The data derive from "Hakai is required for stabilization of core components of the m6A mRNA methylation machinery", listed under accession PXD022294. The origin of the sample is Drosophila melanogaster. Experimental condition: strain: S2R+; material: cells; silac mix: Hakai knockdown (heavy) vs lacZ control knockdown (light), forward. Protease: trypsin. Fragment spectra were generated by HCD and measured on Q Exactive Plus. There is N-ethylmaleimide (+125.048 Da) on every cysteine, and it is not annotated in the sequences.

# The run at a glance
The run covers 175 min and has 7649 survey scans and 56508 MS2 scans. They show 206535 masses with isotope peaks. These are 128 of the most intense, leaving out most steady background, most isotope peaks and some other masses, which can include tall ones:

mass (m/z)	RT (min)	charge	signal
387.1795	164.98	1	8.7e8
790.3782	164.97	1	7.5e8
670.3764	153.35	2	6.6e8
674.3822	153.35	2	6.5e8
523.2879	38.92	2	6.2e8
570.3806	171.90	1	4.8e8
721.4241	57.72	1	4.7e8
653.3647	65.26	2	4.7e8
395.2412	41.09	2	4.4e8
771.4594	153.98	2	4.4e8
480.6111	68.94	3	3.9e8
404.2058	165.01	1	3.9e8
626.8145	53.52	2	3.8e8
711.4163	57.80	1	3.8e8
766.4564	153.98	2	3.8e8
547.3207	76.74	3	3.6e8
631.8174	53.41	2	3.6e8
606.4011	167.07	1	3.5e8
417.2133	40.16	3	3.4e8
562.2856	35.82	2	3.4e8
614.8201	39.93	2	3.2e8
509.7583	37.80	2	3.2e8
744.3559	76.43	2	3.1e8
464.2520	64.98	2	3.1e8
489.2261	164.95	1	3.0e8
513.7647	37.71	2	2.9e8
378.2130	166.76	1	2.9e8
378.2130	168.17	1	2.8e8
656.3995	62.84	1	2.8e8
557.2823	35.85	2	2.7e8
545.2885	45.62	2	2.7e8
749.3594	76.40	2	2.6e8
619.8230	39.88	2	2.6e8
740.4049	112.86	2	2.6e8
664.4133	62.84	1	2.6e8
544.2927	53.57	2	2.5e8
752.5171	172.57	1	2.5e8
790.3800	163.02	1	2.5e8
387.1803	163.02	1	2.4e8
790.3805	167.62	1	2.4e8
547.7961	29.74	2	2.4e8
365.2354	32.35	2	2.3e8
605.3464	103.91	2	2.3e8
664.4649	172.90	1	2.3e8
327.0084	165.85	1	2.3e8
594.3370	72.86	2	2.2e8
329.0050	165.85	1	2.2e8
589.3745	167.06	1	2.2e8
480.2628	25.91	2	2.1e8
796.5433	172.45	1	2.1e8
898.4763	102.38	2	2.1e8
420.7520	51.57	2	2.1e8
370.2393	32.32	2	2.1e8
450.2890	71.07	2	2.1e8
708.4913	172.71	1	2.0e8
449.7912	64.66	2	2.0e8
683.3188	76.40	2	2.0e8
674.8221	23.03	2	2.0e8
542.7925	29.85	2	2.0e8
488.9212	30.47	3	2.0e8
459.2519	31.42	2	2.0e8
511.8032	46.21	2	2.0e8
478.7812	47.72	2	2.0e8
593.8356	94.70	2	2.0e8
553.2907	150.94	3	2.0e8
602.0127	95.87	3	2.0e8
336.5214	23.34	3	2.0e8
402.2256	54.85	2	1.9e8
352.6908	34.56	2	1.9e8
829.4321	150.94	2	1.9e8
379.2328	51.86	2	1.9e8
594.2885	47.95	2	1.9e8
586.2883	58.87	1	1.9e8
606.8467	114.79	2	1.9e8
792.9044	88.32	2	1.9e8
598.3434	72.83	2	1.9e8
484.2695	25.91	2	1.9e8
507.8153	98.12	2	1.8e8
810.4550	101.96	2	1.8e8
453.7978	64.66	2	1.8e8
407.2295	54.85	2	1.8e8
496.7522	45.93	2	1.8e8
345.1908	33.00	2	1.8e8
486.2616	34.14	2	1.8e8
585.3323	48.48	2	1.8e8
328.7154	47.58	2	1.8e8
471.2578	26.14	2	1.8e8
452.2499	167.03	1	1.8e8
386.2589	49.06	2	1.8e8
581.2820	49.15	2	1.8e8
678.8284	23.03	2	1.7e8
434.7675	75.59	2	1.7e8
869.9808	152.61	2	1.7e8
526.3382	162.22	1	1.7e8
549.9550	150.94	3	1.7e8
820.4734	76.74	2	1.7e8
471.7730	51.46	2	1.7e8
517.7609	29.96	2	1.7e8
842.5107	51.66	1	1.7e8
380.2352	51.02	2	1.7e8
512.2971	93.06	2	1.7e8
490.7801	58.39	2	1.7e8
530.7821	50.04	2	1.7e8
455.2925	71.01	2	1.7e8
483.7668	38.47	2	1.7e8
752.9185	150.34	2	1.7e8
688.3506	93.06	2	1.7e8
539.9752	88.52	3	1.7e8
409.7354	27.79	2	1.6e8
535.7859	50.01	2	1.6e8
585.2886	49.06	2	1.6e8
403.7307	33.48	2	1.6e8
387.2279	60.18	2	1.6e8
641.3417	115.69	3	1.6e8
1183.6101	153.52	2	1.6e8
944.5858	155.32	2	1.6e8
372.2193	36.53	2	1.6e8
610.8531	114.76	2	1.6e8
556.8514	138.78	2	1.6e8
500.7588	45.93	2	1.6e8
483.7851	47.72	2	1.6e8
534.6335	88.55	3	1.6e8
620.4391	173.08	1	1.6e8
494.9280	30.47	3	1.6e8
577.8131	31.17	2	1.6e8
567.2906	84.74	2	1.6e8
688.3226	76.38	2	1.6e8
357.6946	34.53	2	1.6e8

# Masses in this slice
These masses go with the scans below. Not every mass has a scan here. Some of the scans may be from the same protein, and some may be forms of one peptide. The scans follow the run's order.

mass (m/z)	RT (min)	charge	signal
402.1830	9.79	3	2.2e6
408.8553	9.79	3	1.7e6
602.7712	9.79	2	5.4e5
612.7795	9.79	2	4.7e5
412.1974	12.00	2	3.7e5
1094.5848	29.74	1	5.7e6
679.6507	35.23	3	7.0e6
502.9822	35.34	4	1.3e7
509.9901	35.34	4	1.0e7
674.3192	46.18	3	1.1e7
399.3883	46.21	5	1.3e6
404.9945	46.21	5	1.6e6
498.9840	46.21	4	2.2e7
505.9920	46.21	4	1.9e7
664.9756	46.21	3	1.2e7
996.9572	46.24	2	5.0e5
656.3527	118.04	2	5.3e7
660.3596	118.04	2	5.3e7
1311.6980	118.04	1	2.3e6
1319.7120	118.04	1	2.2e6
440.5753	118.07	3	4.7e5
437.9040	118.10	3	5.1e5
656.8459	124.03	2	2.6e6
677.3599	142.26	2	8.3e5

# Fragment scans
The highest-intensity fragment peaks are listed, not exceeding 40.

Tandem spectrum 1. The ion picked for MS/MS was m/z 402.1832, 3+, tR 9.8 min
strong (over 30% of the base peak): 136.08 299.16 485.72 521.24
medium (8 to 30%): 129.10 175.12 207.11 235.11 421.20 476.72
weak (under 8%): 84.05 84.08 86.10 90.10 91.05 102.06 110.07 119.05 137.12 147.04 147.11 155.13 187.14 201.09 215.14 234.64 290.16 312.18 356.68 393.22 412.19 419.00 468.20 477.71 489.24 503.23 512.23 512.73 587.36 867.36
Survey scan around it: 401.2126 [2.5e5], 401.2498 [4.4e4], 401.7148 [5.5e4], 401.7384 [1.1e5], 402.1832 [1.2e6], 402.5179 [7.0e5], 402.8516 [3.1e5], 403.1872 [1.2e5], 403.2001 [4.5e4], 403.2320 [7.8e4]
Assignments:
* 136.08 = immonium Y
* 521.24 = y8^2+
* 485.72 = y7^2+
* 299.16 = y4^2+
* 207.11 = a2
* 175.12 = y1
* 476.72 = y7-H2O^2+
* 235.11 = b2
* 421.20 = y6^2+
* 234.64 = y3^2+
* 356.68 = y5^2+
* 512.73 = y8-NH3^2+
* 312.18 = y2
* 102.06 = immonium E
* 110.07 = immonium H
* 201.09 = internal AE
* 512.23 = y8-H2O^2+
* 412.19 = y6-H2O^2+
* 290.16 = y4-H2O^2+
* 84.05 = immonium E-H2O
Peptide candidates:
1. YAEEDERHR (0.99)
Source protein: Heat shock protein 68 (Hsp68, O97125)

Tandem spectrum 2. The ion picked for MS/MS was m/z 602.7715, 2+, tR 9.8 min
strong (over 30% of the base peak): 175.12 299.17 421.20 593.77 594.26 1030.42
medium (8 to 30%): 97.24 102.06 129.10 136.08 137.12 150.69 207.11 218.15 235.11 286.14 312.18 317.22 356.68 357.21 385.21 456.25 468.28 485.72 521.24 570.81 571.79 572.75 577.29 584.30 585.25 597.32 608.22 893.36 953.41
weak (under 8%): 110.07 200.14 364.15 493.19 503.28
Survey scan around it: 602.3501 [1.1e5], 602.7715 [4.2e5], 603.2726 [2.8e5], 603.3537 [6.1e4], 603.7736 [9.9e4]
Same neutral mass as scan 1, in a different charge state and at about the same time. Shared peaks include that scan's b2, y1, y2, y4^2+, y5^2+, y6^2+, y7^2+ and y8^2+.
Assignments:
* 175.12 = y1
* 594.26 = parent-NH3^2+
* 299.17 = y4^2+
* 593.77 = parent-H2O^2+
* 1030.42 = b8
* 421.20 = y6^2+
* 136.08 = immonium Y
* 468.28 = y3
* 312.18 = y2
* 356.68 = y5^2+
* 608.22 = b5
* 893.36 = b7
* 235.11 = b2
* 207.11 = a2
* 597.32 = y4
* 521.24 = y8^2+
* 953.41 = y7-NH3
* 485.72 = y7^2+
* 102.06 = immonium E
* 493.19 = b4
* 364.15 = b3
* 110.07 = immonium H
Peptide candidates:
1. YAEEDERHR (0.99)
Source protein: Heat shock protein 68 (Hsp68, O97125)

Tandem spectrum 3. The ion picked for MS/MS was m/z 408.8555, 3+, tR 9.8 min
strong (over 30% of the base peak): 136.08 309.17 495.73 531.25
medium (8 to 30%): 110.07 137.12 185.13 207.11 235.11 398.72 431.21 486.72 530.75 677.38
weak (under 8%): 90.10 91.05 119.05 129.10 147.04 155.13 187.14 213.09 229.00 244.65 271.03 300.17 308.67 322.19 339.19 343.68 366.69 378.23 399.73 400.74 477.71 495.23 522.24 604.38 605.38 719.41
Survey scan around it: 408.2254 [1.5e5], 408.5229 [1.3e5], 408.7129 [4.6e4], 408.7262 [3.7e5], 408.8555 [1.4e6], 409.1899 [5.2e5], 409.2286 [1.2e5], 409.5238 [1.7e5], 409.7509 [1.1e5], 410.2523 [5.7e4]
Compared with scan 2, this peptide measures about 20.02 Da heavier. Shared peaks include scan 2's b2. Shifted by that mass, divided by the ion's charge: that scan's y4^2+ to 309.17, y5^2+ to 366.69, y6^2+ to 431.21, y7^2+ to 495.73, y8^2+ to 531.25.
Assignments:
* 136.08 = immonium Y
* 531.25 = y8^2+
* 495.73 = y7^2+
* 309.17 = y4^2+
* 207.11 = a2
* 110.07 = immonium H
* 185.13 = y1
* 486.72 = y7-H2O^2+
* 431.21 = y6^2+
* 235.11 = b2
* 522.24 = y8-H2O^2+
* 366.69 = y5^2+
* 244.65 = y3^2+
* 322.19 = y2
* 300.17 = y4-H2O^2+
Peptide candidates:
1. YAEEDER[+10.0083]HR[+10.0083] (0.99)
Source protein: Heat shock protein 68 (Hsp68, O97125)

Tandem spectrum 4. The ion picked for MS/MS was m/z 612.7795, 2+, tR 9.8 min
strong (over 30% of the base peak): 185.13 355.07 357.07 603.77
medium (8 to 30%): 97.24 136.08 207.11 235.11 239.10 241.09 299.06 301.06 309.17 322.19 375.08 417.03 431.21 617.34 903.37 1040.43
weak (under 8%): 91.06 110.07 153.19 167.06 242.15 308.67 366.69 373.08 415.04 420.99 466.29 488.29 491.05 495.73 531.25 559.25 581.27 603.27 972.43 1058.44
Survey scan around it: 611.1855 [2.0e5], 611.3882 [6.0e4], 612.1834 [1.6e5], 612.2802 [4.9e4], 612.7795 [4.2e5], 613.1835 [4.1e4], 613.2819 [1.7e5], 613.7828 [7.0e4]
Same neutral mass as scan 3, in a different charge state and at about the same time. Recurring here: scan 3's b2, y1, y2, y4^2+, y5^2+, y6^2+, y7^2+ and y8^2+.
Assignments:
* 185.13 = y1
* 603.77 = parent-H2O^2+
* 309.17 = y4^2+
* 1040.43 = b8
* 431.21 = y6^2+
* 136.08 = immonium Y
* 322.19 = y2
* 617.34 = y4
* 903.37 = b7
* 207.11 = a2
* 235.11 = b2
* 531.25 = y8^2+
* 366.69 = y5^2+
* 495.73 = y7^2+
* 488.29 = y3
* 110.07 = immonium H
Peptide candidates:
1. YAEEDER[+10.0083]HR[+10.0083] (0.99)
Source protein: Heat shock protein 68 (Hsp68, O97125)

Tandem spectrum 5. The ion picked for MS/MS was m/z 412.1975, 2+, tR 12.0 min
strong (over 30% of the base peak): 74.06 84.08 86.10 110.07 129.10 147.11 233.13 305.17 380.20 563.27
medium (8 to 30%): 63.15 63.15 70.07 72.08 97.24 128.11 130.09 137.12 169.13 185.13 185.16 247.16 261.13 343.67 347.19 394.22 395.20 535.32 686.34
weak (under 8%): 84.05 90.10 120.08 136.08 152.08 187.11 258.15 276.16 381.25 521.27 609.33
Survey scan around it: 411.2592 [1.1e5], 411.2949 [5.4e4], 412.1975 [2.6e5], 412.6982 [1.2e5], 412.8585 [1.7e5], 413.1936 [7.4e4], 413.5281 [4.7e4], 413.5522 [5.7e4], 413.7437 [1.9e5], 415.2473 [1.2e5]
Assignments:
* 380.20 = parent-CH4SO^2+
* 129.10 = y1-H2O
* 233.13 = a2
* 84.08 = immonium K-NH3
* 86.10 = immonium L/I
* 563.27 = y5
* 147.11 = y1
* 130.09 = y1-NH3
* 261.13 = b2
* 347.19 = y3
* 84.05 = immonium E-H2O
* 258.15 = y2-H2O
* 276.16 = y2
Peptide candidates:
1. M[+15.9949]LSEAEK (0.98)
Source protein: Heat shock protein 68 (Hsp68, O97125) (or a close relative)

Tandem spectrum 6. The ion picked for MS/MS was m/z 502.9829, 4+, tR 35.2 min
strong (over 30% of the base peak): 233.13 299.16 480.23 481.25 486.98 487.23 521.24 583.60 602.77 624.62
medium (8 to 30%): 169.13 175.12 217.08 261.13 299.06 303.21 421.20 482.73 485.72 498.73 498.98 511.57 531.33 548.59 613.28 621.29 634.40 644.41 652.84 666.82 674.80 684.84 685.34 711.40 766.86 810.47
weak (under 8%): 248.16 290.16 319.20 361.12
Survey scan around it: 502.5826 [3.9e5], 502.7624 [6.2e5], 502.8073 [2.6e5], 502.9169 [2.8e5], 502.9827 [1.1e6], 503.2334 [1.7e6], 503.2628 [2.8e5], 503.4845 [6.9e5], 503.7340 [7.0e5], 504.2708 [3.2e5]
Compared with scan 2, the neutral mass is about 804.37 Da heavier. Recurring here: that scan's y1, y4^2+, y6^2+, y7^2+ and y8^2+.
Assignments:
* 299.16 = y4^2+
* 487.23 = parent-CH4SO^4+ 13C
* 486.98 = parent-CH4SO^4+
* 602.77 = y9^2+
* 583.60 = y14^3+
* 521.24 = y8^2+
* 233.13 = a2
* 175.12 = y1
* 511.57 = y12^3+
* 485.72 = y7^2+
* 621.29 = y15^3+
* 666.82 = y10^2+
* 766.86 = y12^2+
* 498.98 = parent-NH3^4+ 13C
* 498.73 = parent-NH3^4+
* 613.28 = b6-CH4SO
* 421.20 = y6^2+
* 217.08 = internal SE
* 261.13 = b2
* 290.16 = y4-H2O^2+
Peptide candidates:
1. M[+15.9949]LSEAEKYAEEDERHR (0.99)
Source protein: Heat shock protein 68 (Hsp68, O97125)

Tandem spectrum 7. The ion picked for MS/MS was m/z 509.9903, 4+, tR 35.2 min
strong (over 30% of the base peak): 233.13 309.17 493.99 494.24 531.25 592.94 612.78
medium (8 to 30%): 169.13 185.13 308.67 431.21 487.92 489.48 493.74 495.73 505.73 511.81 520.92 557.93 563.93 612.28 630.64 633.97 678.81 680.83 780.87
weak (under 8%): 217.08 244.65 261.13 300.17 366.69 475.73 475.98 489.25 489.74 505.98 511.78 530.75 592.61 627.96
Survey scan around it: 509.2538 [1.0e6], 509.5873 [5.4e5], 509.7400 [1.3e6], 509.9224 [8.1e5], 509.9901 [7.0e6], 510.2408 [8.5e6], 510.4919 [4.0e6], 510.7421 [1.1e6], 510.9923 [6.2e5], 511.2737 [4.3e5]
Against scan 6, this peptide measures about 28.03 Da heavier. Recurring here: that scan's b2. Moved by the same mass, divided by the ion's charge: that scan's y10^2+ to 680.83, y12^2+ to 780.87, y12^3+ to 520.92, y14^3+ to 592.94, y15^3+ to 630.64.
Assignments:
* 309.17 = y4^2+
* 493.99 = parent-CH4SO^4+
* 494.24 = parent-CH4SO^4+ 13C
* 592.94 = y14^3+
* 612.78 = y9^2+
* 531.25 = y8^2+
* 233.13 = a2
* 185.13 = y1
* 520.92 = y12^3+
* 680.83 = y10^2+
* 630.64 = y15^3+
* 495.73 = y7^2+
* 780.87 = y12^2+
* 505.73 = parent-NH3^4+
* 563.93 = y13^3+
* 431.21 = y6^2+
* 300.17 = y4-H2O^2+
* 244.65 = y3^2+
* 217.08 = internal SE
* 366.69 = y5^2+
* 261.13 = b2
* 505.98 = parent-NH3^4+ 13C
Peptide candidates:
1. M[+15.9949]LSEAEK[+8.0142]YAEEDER[+10.0083]HR[+10.0083] (0.99)
Source protein: Heat shock protein 68 (Hsp68, O97125)

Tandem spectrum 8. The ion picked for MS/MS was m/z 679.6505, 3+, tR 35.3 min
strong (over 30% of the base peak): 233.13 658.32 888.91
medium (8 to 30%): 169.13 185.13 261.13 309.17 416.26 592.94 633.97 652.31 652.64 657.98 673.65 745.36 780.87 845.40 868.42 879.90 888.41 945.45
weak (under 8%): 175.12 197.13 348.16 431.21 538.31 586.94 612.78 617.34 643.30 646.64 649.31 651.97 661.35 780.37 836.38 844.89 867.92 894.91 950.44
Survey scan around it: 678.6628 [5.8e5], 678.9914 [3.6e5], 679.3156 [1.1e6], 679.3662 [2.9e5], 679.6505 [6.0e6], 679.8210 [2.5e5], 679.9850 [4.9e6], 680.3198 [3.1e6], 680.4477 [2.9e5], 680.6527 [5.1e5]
Same neutral mass as scan 7, in a different charge state and at about the same time. The peaks in common include that scan's b2, y1, y4^2+, y6^2+, y9^2+, y12^2+ and y14^3+.
Assignments:
* 888.91 = y14^2+
* 658.32 = parent-CH4SO^3+
* 233.13 = a2
* 845.40 = y13^2+
* 780.87 = y12^2+
* 309.17 = y4^2+
* 261.13 = b2
* 673.65 = parent-H2O^3+
* 185.13 = y1
* 745.36 = y11^2+
* 945.45 = y15^2+
* 592.94 = y14^3+
* 879.90 = y14-H2O^2+
* 612.78 = y9^2+
* 431.21 = y6^2+
* 617.34 = y4
* 348.16 = b3
* 197.13 = b2-CH4SO
Peptide candidates:
1. M[+15.9949]LSEAEK[+8.0142]YAEEDER[+10.0083]HR[+10.0083] (0.99)
Source protein: Heat shock protein 68 (Hsp68, O97125)

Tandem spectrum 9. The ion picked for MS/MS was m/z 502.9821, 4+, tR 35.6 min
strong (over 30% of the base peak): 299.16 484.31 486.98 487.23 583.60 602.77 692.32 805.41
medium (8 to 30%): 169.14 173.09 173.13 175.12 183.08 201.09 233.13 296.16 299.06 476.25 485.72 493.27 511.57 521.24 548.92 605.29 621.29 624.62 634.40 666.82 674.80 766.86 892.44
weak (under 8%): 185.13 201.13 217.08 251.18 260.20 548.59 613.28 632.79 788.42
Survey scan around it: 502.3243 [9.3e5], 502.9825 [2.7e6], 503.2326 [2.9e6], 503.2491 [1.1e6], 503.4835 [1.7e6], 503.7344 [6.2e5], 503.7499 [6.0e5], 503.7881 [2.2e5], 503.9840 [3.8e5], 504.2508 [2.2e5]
The same precursor as scan 6 and at about the same time. The peaks in common include scan 6's y7^2+, y8^2+, y9^2+, y10^2+, y12^2+, y12^3+, y14^3+ and y15^3+.
Assignments:
* 299.16 = y4^2+
* 486.98 = parent-CH4SO^4+
* 487.23 = parent-CH4SO^4+ 13C
* 583.60 = y14^3+
* 602.77 = y9^2+
* 521.24 = y8^2+
* 233.13 = a2
* 511.57 = y12^3+
* 175.12 = y1
* 621.29 = y15^3+
* 485.72 = y7^2+
* 766.86 = y12^2+
* 666.82 = y10^2+
* 613.28 = b6-CH4SO
Peptide candidates:
1. M[+15.9949]LSEAEKYAEEDERHR (0.99)
Source protein: Heat shock protein 68 (Hsp68, O97125)

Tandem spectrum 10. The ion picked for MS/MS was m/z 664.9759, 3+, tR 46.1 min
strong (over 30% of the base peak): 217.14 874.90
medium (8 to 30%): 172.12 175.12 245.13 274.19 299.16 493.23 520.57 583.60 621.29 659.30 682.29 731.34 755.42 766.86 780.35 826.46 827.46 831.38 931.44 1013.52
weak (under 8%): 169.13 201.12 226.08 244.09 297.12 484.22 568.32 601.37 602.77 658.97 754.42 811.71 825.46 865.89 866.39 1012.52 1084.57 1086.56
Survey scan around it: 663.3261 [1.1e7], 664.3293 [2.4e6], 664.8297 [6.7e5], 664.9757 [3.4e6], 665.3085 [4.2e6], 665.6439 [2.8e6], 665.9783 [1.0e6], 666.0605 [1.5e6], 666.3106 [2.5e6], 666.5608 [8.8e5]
Relative to scan 9, the neutral mass is about 15.99 Da lighter. The peaks in common include scan 9's y1, y4^2+, y9^2+, y12^2+, y14^3+ and y15^3+.
Assignments:
* 874.90 = y14^2+
* 217.14 = a2
* 583.60 = y14^3+
* 931.44 = y15^2+
* 766.86 = y12^2+
* 299.16 = y4^2+
* 245.13 = b2
* 621.29 = y15^3+
* 831.38 = y13^2+
* 175.12 = y1
* 659.30 = parent-NH3^3+
* 731.34 = y11^2+
* 658.97 = parent-H2O^3+
* 866.39 = y14-NH3^2+
* 602.77 = y9^2+
* 201.12 = internal LS
* 865.89 = y14-H2O^2+
Peptide candidates:
1. MLSEAEKYAEEDERHR (0.99)
Source protein: Heat shock protein 68 (Hsp68, O97125)

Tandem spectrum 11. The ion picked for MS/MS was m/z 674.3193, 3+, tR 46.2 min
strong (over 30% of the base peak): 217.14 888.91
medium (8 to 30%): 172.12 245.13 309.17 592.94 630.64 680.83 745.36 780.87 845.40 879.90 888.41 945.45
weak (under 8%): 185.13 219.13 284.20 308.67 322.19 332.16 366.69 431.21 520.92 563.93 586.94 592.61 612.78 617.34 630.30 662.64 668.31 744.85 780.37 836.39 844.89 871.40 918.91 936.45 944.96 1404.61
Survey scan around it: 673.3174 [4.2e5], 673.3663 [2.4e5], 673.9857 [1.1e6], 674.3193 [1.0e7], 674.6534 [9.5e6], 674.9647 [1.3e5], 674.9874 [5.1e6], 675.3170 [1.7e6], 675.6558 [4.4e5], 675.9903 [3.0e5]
Against scan 8, this peptide measures about 15.99 Da lighter. Recurring here: that scan's y6^2+, y9^2+, y11^2+, y12^2+, y13^2+, y14^2+, y14^3+ and y15^2+. Moved by the same mass: that scan's b2 to 245.13, b3 to 332.16.
Assignments:
* 888.91 = y14^2+
* 217.14 = a2
* 592.94 = y14^3+
* 945.45 = y15^2+
* 780.87 = y12^2+
* 630.64 = y15^3+
* 309.17 = y4^2+
* 845.40 = y13^2+
* 245.13 = b2
* 745.36 = y11^2+
* 680.83 = y10^2+
* 879.90 = y14-H2O^2+
* 668.31 = parent-H2O^3+
* 185.13 = y1
* 612.78 = y9^2+
* 780.37 = b7-NH3
* 617.34 = y4
* 918.91 = b15^2+
* 836.39 = y13-H2O^2+
* 431.21 = y6^2+
* 1404.61 = b12
* 322.19 = y2
* 332.16 = b3
* 936.45 = y15-H2O^2+
* 563.93 = y13^3+
* 366.69 = y5^2+
Peptide candidates:
1. MLSEAEK[+8.0142]YAEEDER[+10.0083]HR[+10.0083] (0.99)
Source protein: Heat shock protein 68 (Hsp68, O97125)

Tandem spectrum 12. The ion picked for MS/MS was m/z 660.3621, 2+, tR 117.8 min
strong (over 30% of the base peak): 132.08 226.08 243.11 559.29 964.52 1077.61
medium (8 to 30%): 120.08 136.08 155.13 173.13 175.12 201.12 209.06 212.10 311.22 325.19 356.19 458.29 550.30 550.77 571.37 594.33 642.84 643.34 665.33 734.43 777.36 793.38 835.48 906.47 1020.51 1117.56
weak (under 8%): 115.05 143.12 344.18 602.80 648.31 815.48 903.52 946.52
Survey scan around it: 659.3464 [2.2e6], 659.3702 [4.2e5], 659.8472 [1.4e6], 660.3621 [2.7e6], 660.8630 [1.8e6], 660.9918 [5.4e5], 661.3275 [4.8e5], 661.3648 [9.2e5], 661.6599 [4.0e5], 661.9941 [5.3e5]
Assignments:
* 243.11 = b2
* 1077.61 = y9
* 964.52 = y8
* 226.08 = b2-NH3
* 835.48 = y7
* 356.19 = b3
* 311.22 = y3
* 458.29 = y4
* 734.43 = y6
* 155.13 = y1
* 120.08 = immonium F
* 136.08 = immonium Y
* 571.37 = y5
* 594.33 = y10-H2O^2+
* 344.18 = internal LET
* 946.52 = y8-H2O
Peptide candidates:
1. NQLETYLFGVK[+8.0142] (0.99)
Source protein: Heat shock protein 68 (Hsp68, O97125)

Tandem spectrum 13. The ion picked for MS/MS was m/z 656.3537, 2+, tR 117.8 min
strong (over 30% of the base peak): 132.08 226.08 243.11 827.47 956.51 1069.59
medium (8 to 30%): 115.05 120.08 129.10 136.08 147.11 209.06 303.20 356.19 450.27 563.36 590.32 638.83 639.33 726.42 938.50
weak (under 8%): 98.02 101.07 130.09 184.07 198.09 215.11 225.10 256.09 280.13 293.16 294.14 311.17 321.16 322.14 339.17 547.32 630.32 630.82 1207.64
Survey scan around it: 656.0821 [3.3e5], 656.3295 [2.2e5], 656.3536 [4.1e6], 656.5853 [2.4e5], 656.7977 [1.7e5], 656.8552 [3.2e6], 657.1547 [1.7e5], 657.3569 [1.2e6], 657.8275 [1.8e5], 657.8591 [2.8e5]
Against scan 12, the neutral mass is about 8.02 Da lighter. Shared peaks include scan 12's b2 and b3. Moved by the same mass: scan 12's y1 to 147.11, y3 to 303.20, y4 to 450.27, y5 to 563.36, y6 to 726.42.
Assignments:
* 243.11 = b2
* 1069.59 = y9
* 956.51 = y8
* 226.08 = b2-NH3
* 827.47 = y7
* 356.19 = b3
* 303.20 = y3
* 450.27 = y4
* 147.11 = y1
* 726.42 = y6
* 563.36 = y5
* 120.08 = immonium F
* 136.08 = immonium Y
* 129.10 = y1-H2O
* 938.50 = y8-H2O
* 590.32 = y10-H2O^2+
* 339.17 = b3-NH3
* 215.11 = a2
* 130.09 = y1-NH3
* 101.07 = immonium Q
* 225.10 = b2-H2O
Peptide candidates:
1. NQLETYLFGVK (0.99)
Source protein: Heat shock protein 68 (Hsp68, O97125)

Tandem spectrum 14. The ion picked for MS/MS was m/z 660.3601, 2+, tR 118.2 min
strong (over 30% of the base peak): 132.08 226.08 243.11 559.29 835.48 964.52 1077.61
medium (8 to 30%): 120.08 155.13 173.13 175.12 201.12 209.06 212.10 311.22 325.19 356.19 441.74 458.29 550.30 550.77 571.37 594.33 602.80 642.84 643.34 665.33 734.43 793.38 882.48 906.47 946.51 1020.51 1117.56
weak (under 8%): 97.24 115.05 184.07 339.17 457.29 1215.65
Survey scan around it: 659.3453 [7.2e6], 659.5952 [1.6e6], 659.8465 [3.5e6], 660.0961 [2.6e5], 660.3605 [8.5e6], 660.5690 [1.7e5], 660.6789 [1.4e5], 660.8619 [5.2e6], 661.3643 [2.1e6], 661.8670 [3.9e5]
Same precursor as scan 12 and at about the same time. Recurring here: scan 12's y1, y3, y4, y5, y6, y7, y8 and y9.
Assignments:
* 243.11 = b2
* 1077.61 = y9
* 964.52 = y8
* 226.08 = b2-NH3
* 835.48 = y7
* 356.19 = b3
* 458.29 = y4
* 311.22 = y3
* 734.43 = y6
* 571.37 = y5
* 155.13 = y1
* 946.51 = y8-H2O
* 120.08 = immonium F
* 594.33 = y10-H2O^2+
* 339.17 = b3-NH3
Peptide candidates:
1. NQLETYLFGVK[+8.0142] (0.99)
Source protein: Heat shock protein 68 (Hsp68, O97125)

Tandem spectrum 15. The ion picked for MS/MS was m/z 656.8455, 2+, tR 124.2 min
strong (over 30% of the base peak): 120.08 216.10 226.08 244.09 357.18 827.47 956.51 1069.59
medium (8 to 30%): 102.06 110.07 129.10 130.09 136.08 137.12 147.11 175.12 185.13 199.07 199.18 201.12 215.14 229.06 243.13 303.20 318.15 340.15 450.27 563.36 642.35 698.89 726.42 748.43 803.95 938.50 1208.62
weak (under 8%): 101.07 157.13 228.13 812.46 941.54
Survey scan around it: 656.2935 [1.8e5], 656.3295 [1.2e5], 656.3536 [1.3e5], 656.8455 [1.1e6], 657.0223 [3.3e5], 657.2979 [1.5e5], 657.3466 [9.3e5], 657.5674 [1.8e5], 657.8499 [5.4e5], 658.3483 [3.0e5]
Against scan 13, this peptide measures about 0.98 Da heavier. Recurring here: scan 13's y1, y3, y4, y5, y6, y7, y8 and y9. Moved by the same mass: scan 13's b2 to 244.09, b3 to 357.18.
Assignments:
* 244.09 = b2
* 1069.59 = y9
* 956.51 = y8
* 216.10 = a2
* 827.47 = y7
* 357.18 = b3
* 120.08 = immonium F
* 226.08 = b2-H2O
* 136.08 = immonium Y
* 450.27 = y4
* 102.06 = immonium E
* 147.11 = y1
* 726.42 = y6
* 129.10 = y1-H2O
* 303.20 = y3
* 130.09 = y1-NH3
* 215.14 = internal LE-CO
* 243.13 = internal LE
* 563.36 = y5
* 938.50 = y8-H2O
* 340.15 = b3-NH3
* 101.07 = immonium Q
Peptide candidates:
1. N[+0.9840]QLETYLFGVK (0.55)
2. NQ[+0.9840]LETYLFGVK (0.45)
The peaks do not settle the modification site.
Source protein: Heat shock protein 68 (Hsp68, O97125)

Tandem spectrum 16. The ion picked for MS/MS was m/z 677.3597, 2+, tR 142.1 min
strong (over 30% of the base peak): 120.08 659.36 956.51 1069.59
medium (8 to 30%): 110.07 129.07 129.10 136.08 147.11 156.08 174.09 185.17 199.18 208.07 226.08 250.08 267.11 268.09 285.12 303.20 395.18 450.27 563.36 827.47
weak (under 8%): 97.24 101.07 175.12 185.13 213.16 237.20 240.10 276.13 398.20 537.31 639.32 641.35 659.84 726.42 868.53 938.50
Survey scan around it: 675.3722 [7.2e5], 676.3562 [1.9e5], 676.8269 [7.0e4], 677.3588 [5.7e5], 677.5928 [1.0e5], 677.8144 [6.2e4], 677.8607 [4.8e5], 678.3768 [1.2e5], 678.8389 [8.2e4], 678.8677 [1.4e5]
Relative to scan 13, the neutral mass is about 42.01 Da heavier. Recurring here: scan 13's y1, y3, y4, y5, y6, y7, y8 and y9. Moved by the same mass: that scan's b2 to 285.12, b3 to 398.20.
Assignments:
* 956.51 = y8
* 1069.59 = y9
* 120.08 = immonium F
* 285.12 = b2
* 267.11 = b2-H2O
* 827.47 = y7
* 136.08 = immonium Y
* 268.09 = b2-NH3
* 147.11 = y1
* 450.27 = y4
* 129.07 = a1
* 303.20 = y3
* 129.10 = y1-H2O
* 563.36 = y5
* 726.42 = y6
* 398.20 = b3
* 101.07 = immonium Q
* 938.50 = y8-H2O
Peptide candidates:
1. [+42.0106]-NQLETYLFGVK (0.70)
Source protein: Heat shock protein 68 (Hsp68, O97125), if the peptide is right

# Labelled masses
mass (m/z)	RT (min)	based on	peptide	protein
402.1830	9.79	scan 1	YAEEDERHR	Hsp68
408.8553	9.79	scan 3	YAEEDER[+10.0083]HR[+10.0083]	Hsp68
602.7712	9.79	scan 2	YAEEDERHR	Hsp68
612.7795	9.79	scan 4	YAEEDER[+10.0083]HR[+10.0083]	Hsp68
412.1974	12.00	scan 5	M[+15.9949]LSEAEK	Hsp68 (or a close relative)
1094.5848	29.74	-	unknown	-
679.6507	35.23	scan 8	M[+15.9949]LSEAEK[+8.0142]YAEEDER[+10.0083]HR[+10.0083]	Hsp68
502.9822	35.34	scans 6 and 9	M[+15.9949]LSEAEKYAEEDERHR	Hsp68
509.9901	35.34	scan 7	M[+15.9949]LSEAEK[+8.0142]YAEEDER[+10.0083]HR[+10.0083]	Hsp68
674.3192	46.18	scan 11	MLSEAEK[+8.0142]YAEEDER[+10.0083]HR[+10.0083]	Hsp68
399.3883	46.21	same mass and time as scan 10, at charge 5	MLSEAEKYAEEDERHR	Hsp68
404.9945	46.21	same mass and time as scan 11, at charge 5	MLSEAEK[+8.0142]YAEEDER[+10.0083]HR[+10.0083]	Hsp68
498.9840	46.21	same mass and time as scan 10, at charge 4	MLSEAEKYAEEDERHR	Hsp68
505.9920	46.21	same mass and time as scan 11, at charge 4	MLSEAEK[+8.0142]YAEEDER[+10.0083]HR[+10.0083]	Hsp68
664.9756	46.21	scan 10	MLSEAEKYAEEDERHR	Hsp68
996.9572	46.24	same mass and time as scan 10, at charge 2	MLSEAEKYAEEDERHR	Hsp68
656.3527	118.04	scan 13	NQLETYLFGVK	Hsp68
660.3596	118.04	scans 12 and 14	NQLETYLFGVK[+8.0142]	Hsp68
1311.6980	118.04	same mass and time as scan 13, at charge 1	NQLETYLFGVK	Hsp68
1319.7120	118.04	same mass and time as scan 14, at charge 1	NQLETYLFGVK[+8.0142]	Hsp68
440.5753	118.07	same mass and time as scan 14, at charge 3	NQLETYLFGVK[+8.0142]	Hsp68
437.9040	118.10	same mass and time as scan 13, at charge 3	NQLETYLFGVK	Hsp68
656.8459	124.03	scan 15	N[+0.9840]QLETYLFGVK (site uncertain)	Hsp68
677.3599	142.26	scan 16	[+42.0106]-NQLETYLFGVK (uncertain)	Hsp68, if the peptide is right

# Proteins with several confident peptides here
- Scans 1, 2, 3, 4, 5, 6, 7, 8, 9, 10, 11, 12, 13, 14 and 15: 4 peptides of Heat shock protein 68 (Hsp68, O97125). These scans cover residues 516-531 and 538-548 of its 635 residues. 1 of the peptides could also come from a close relative. Scan 16 may belong here too.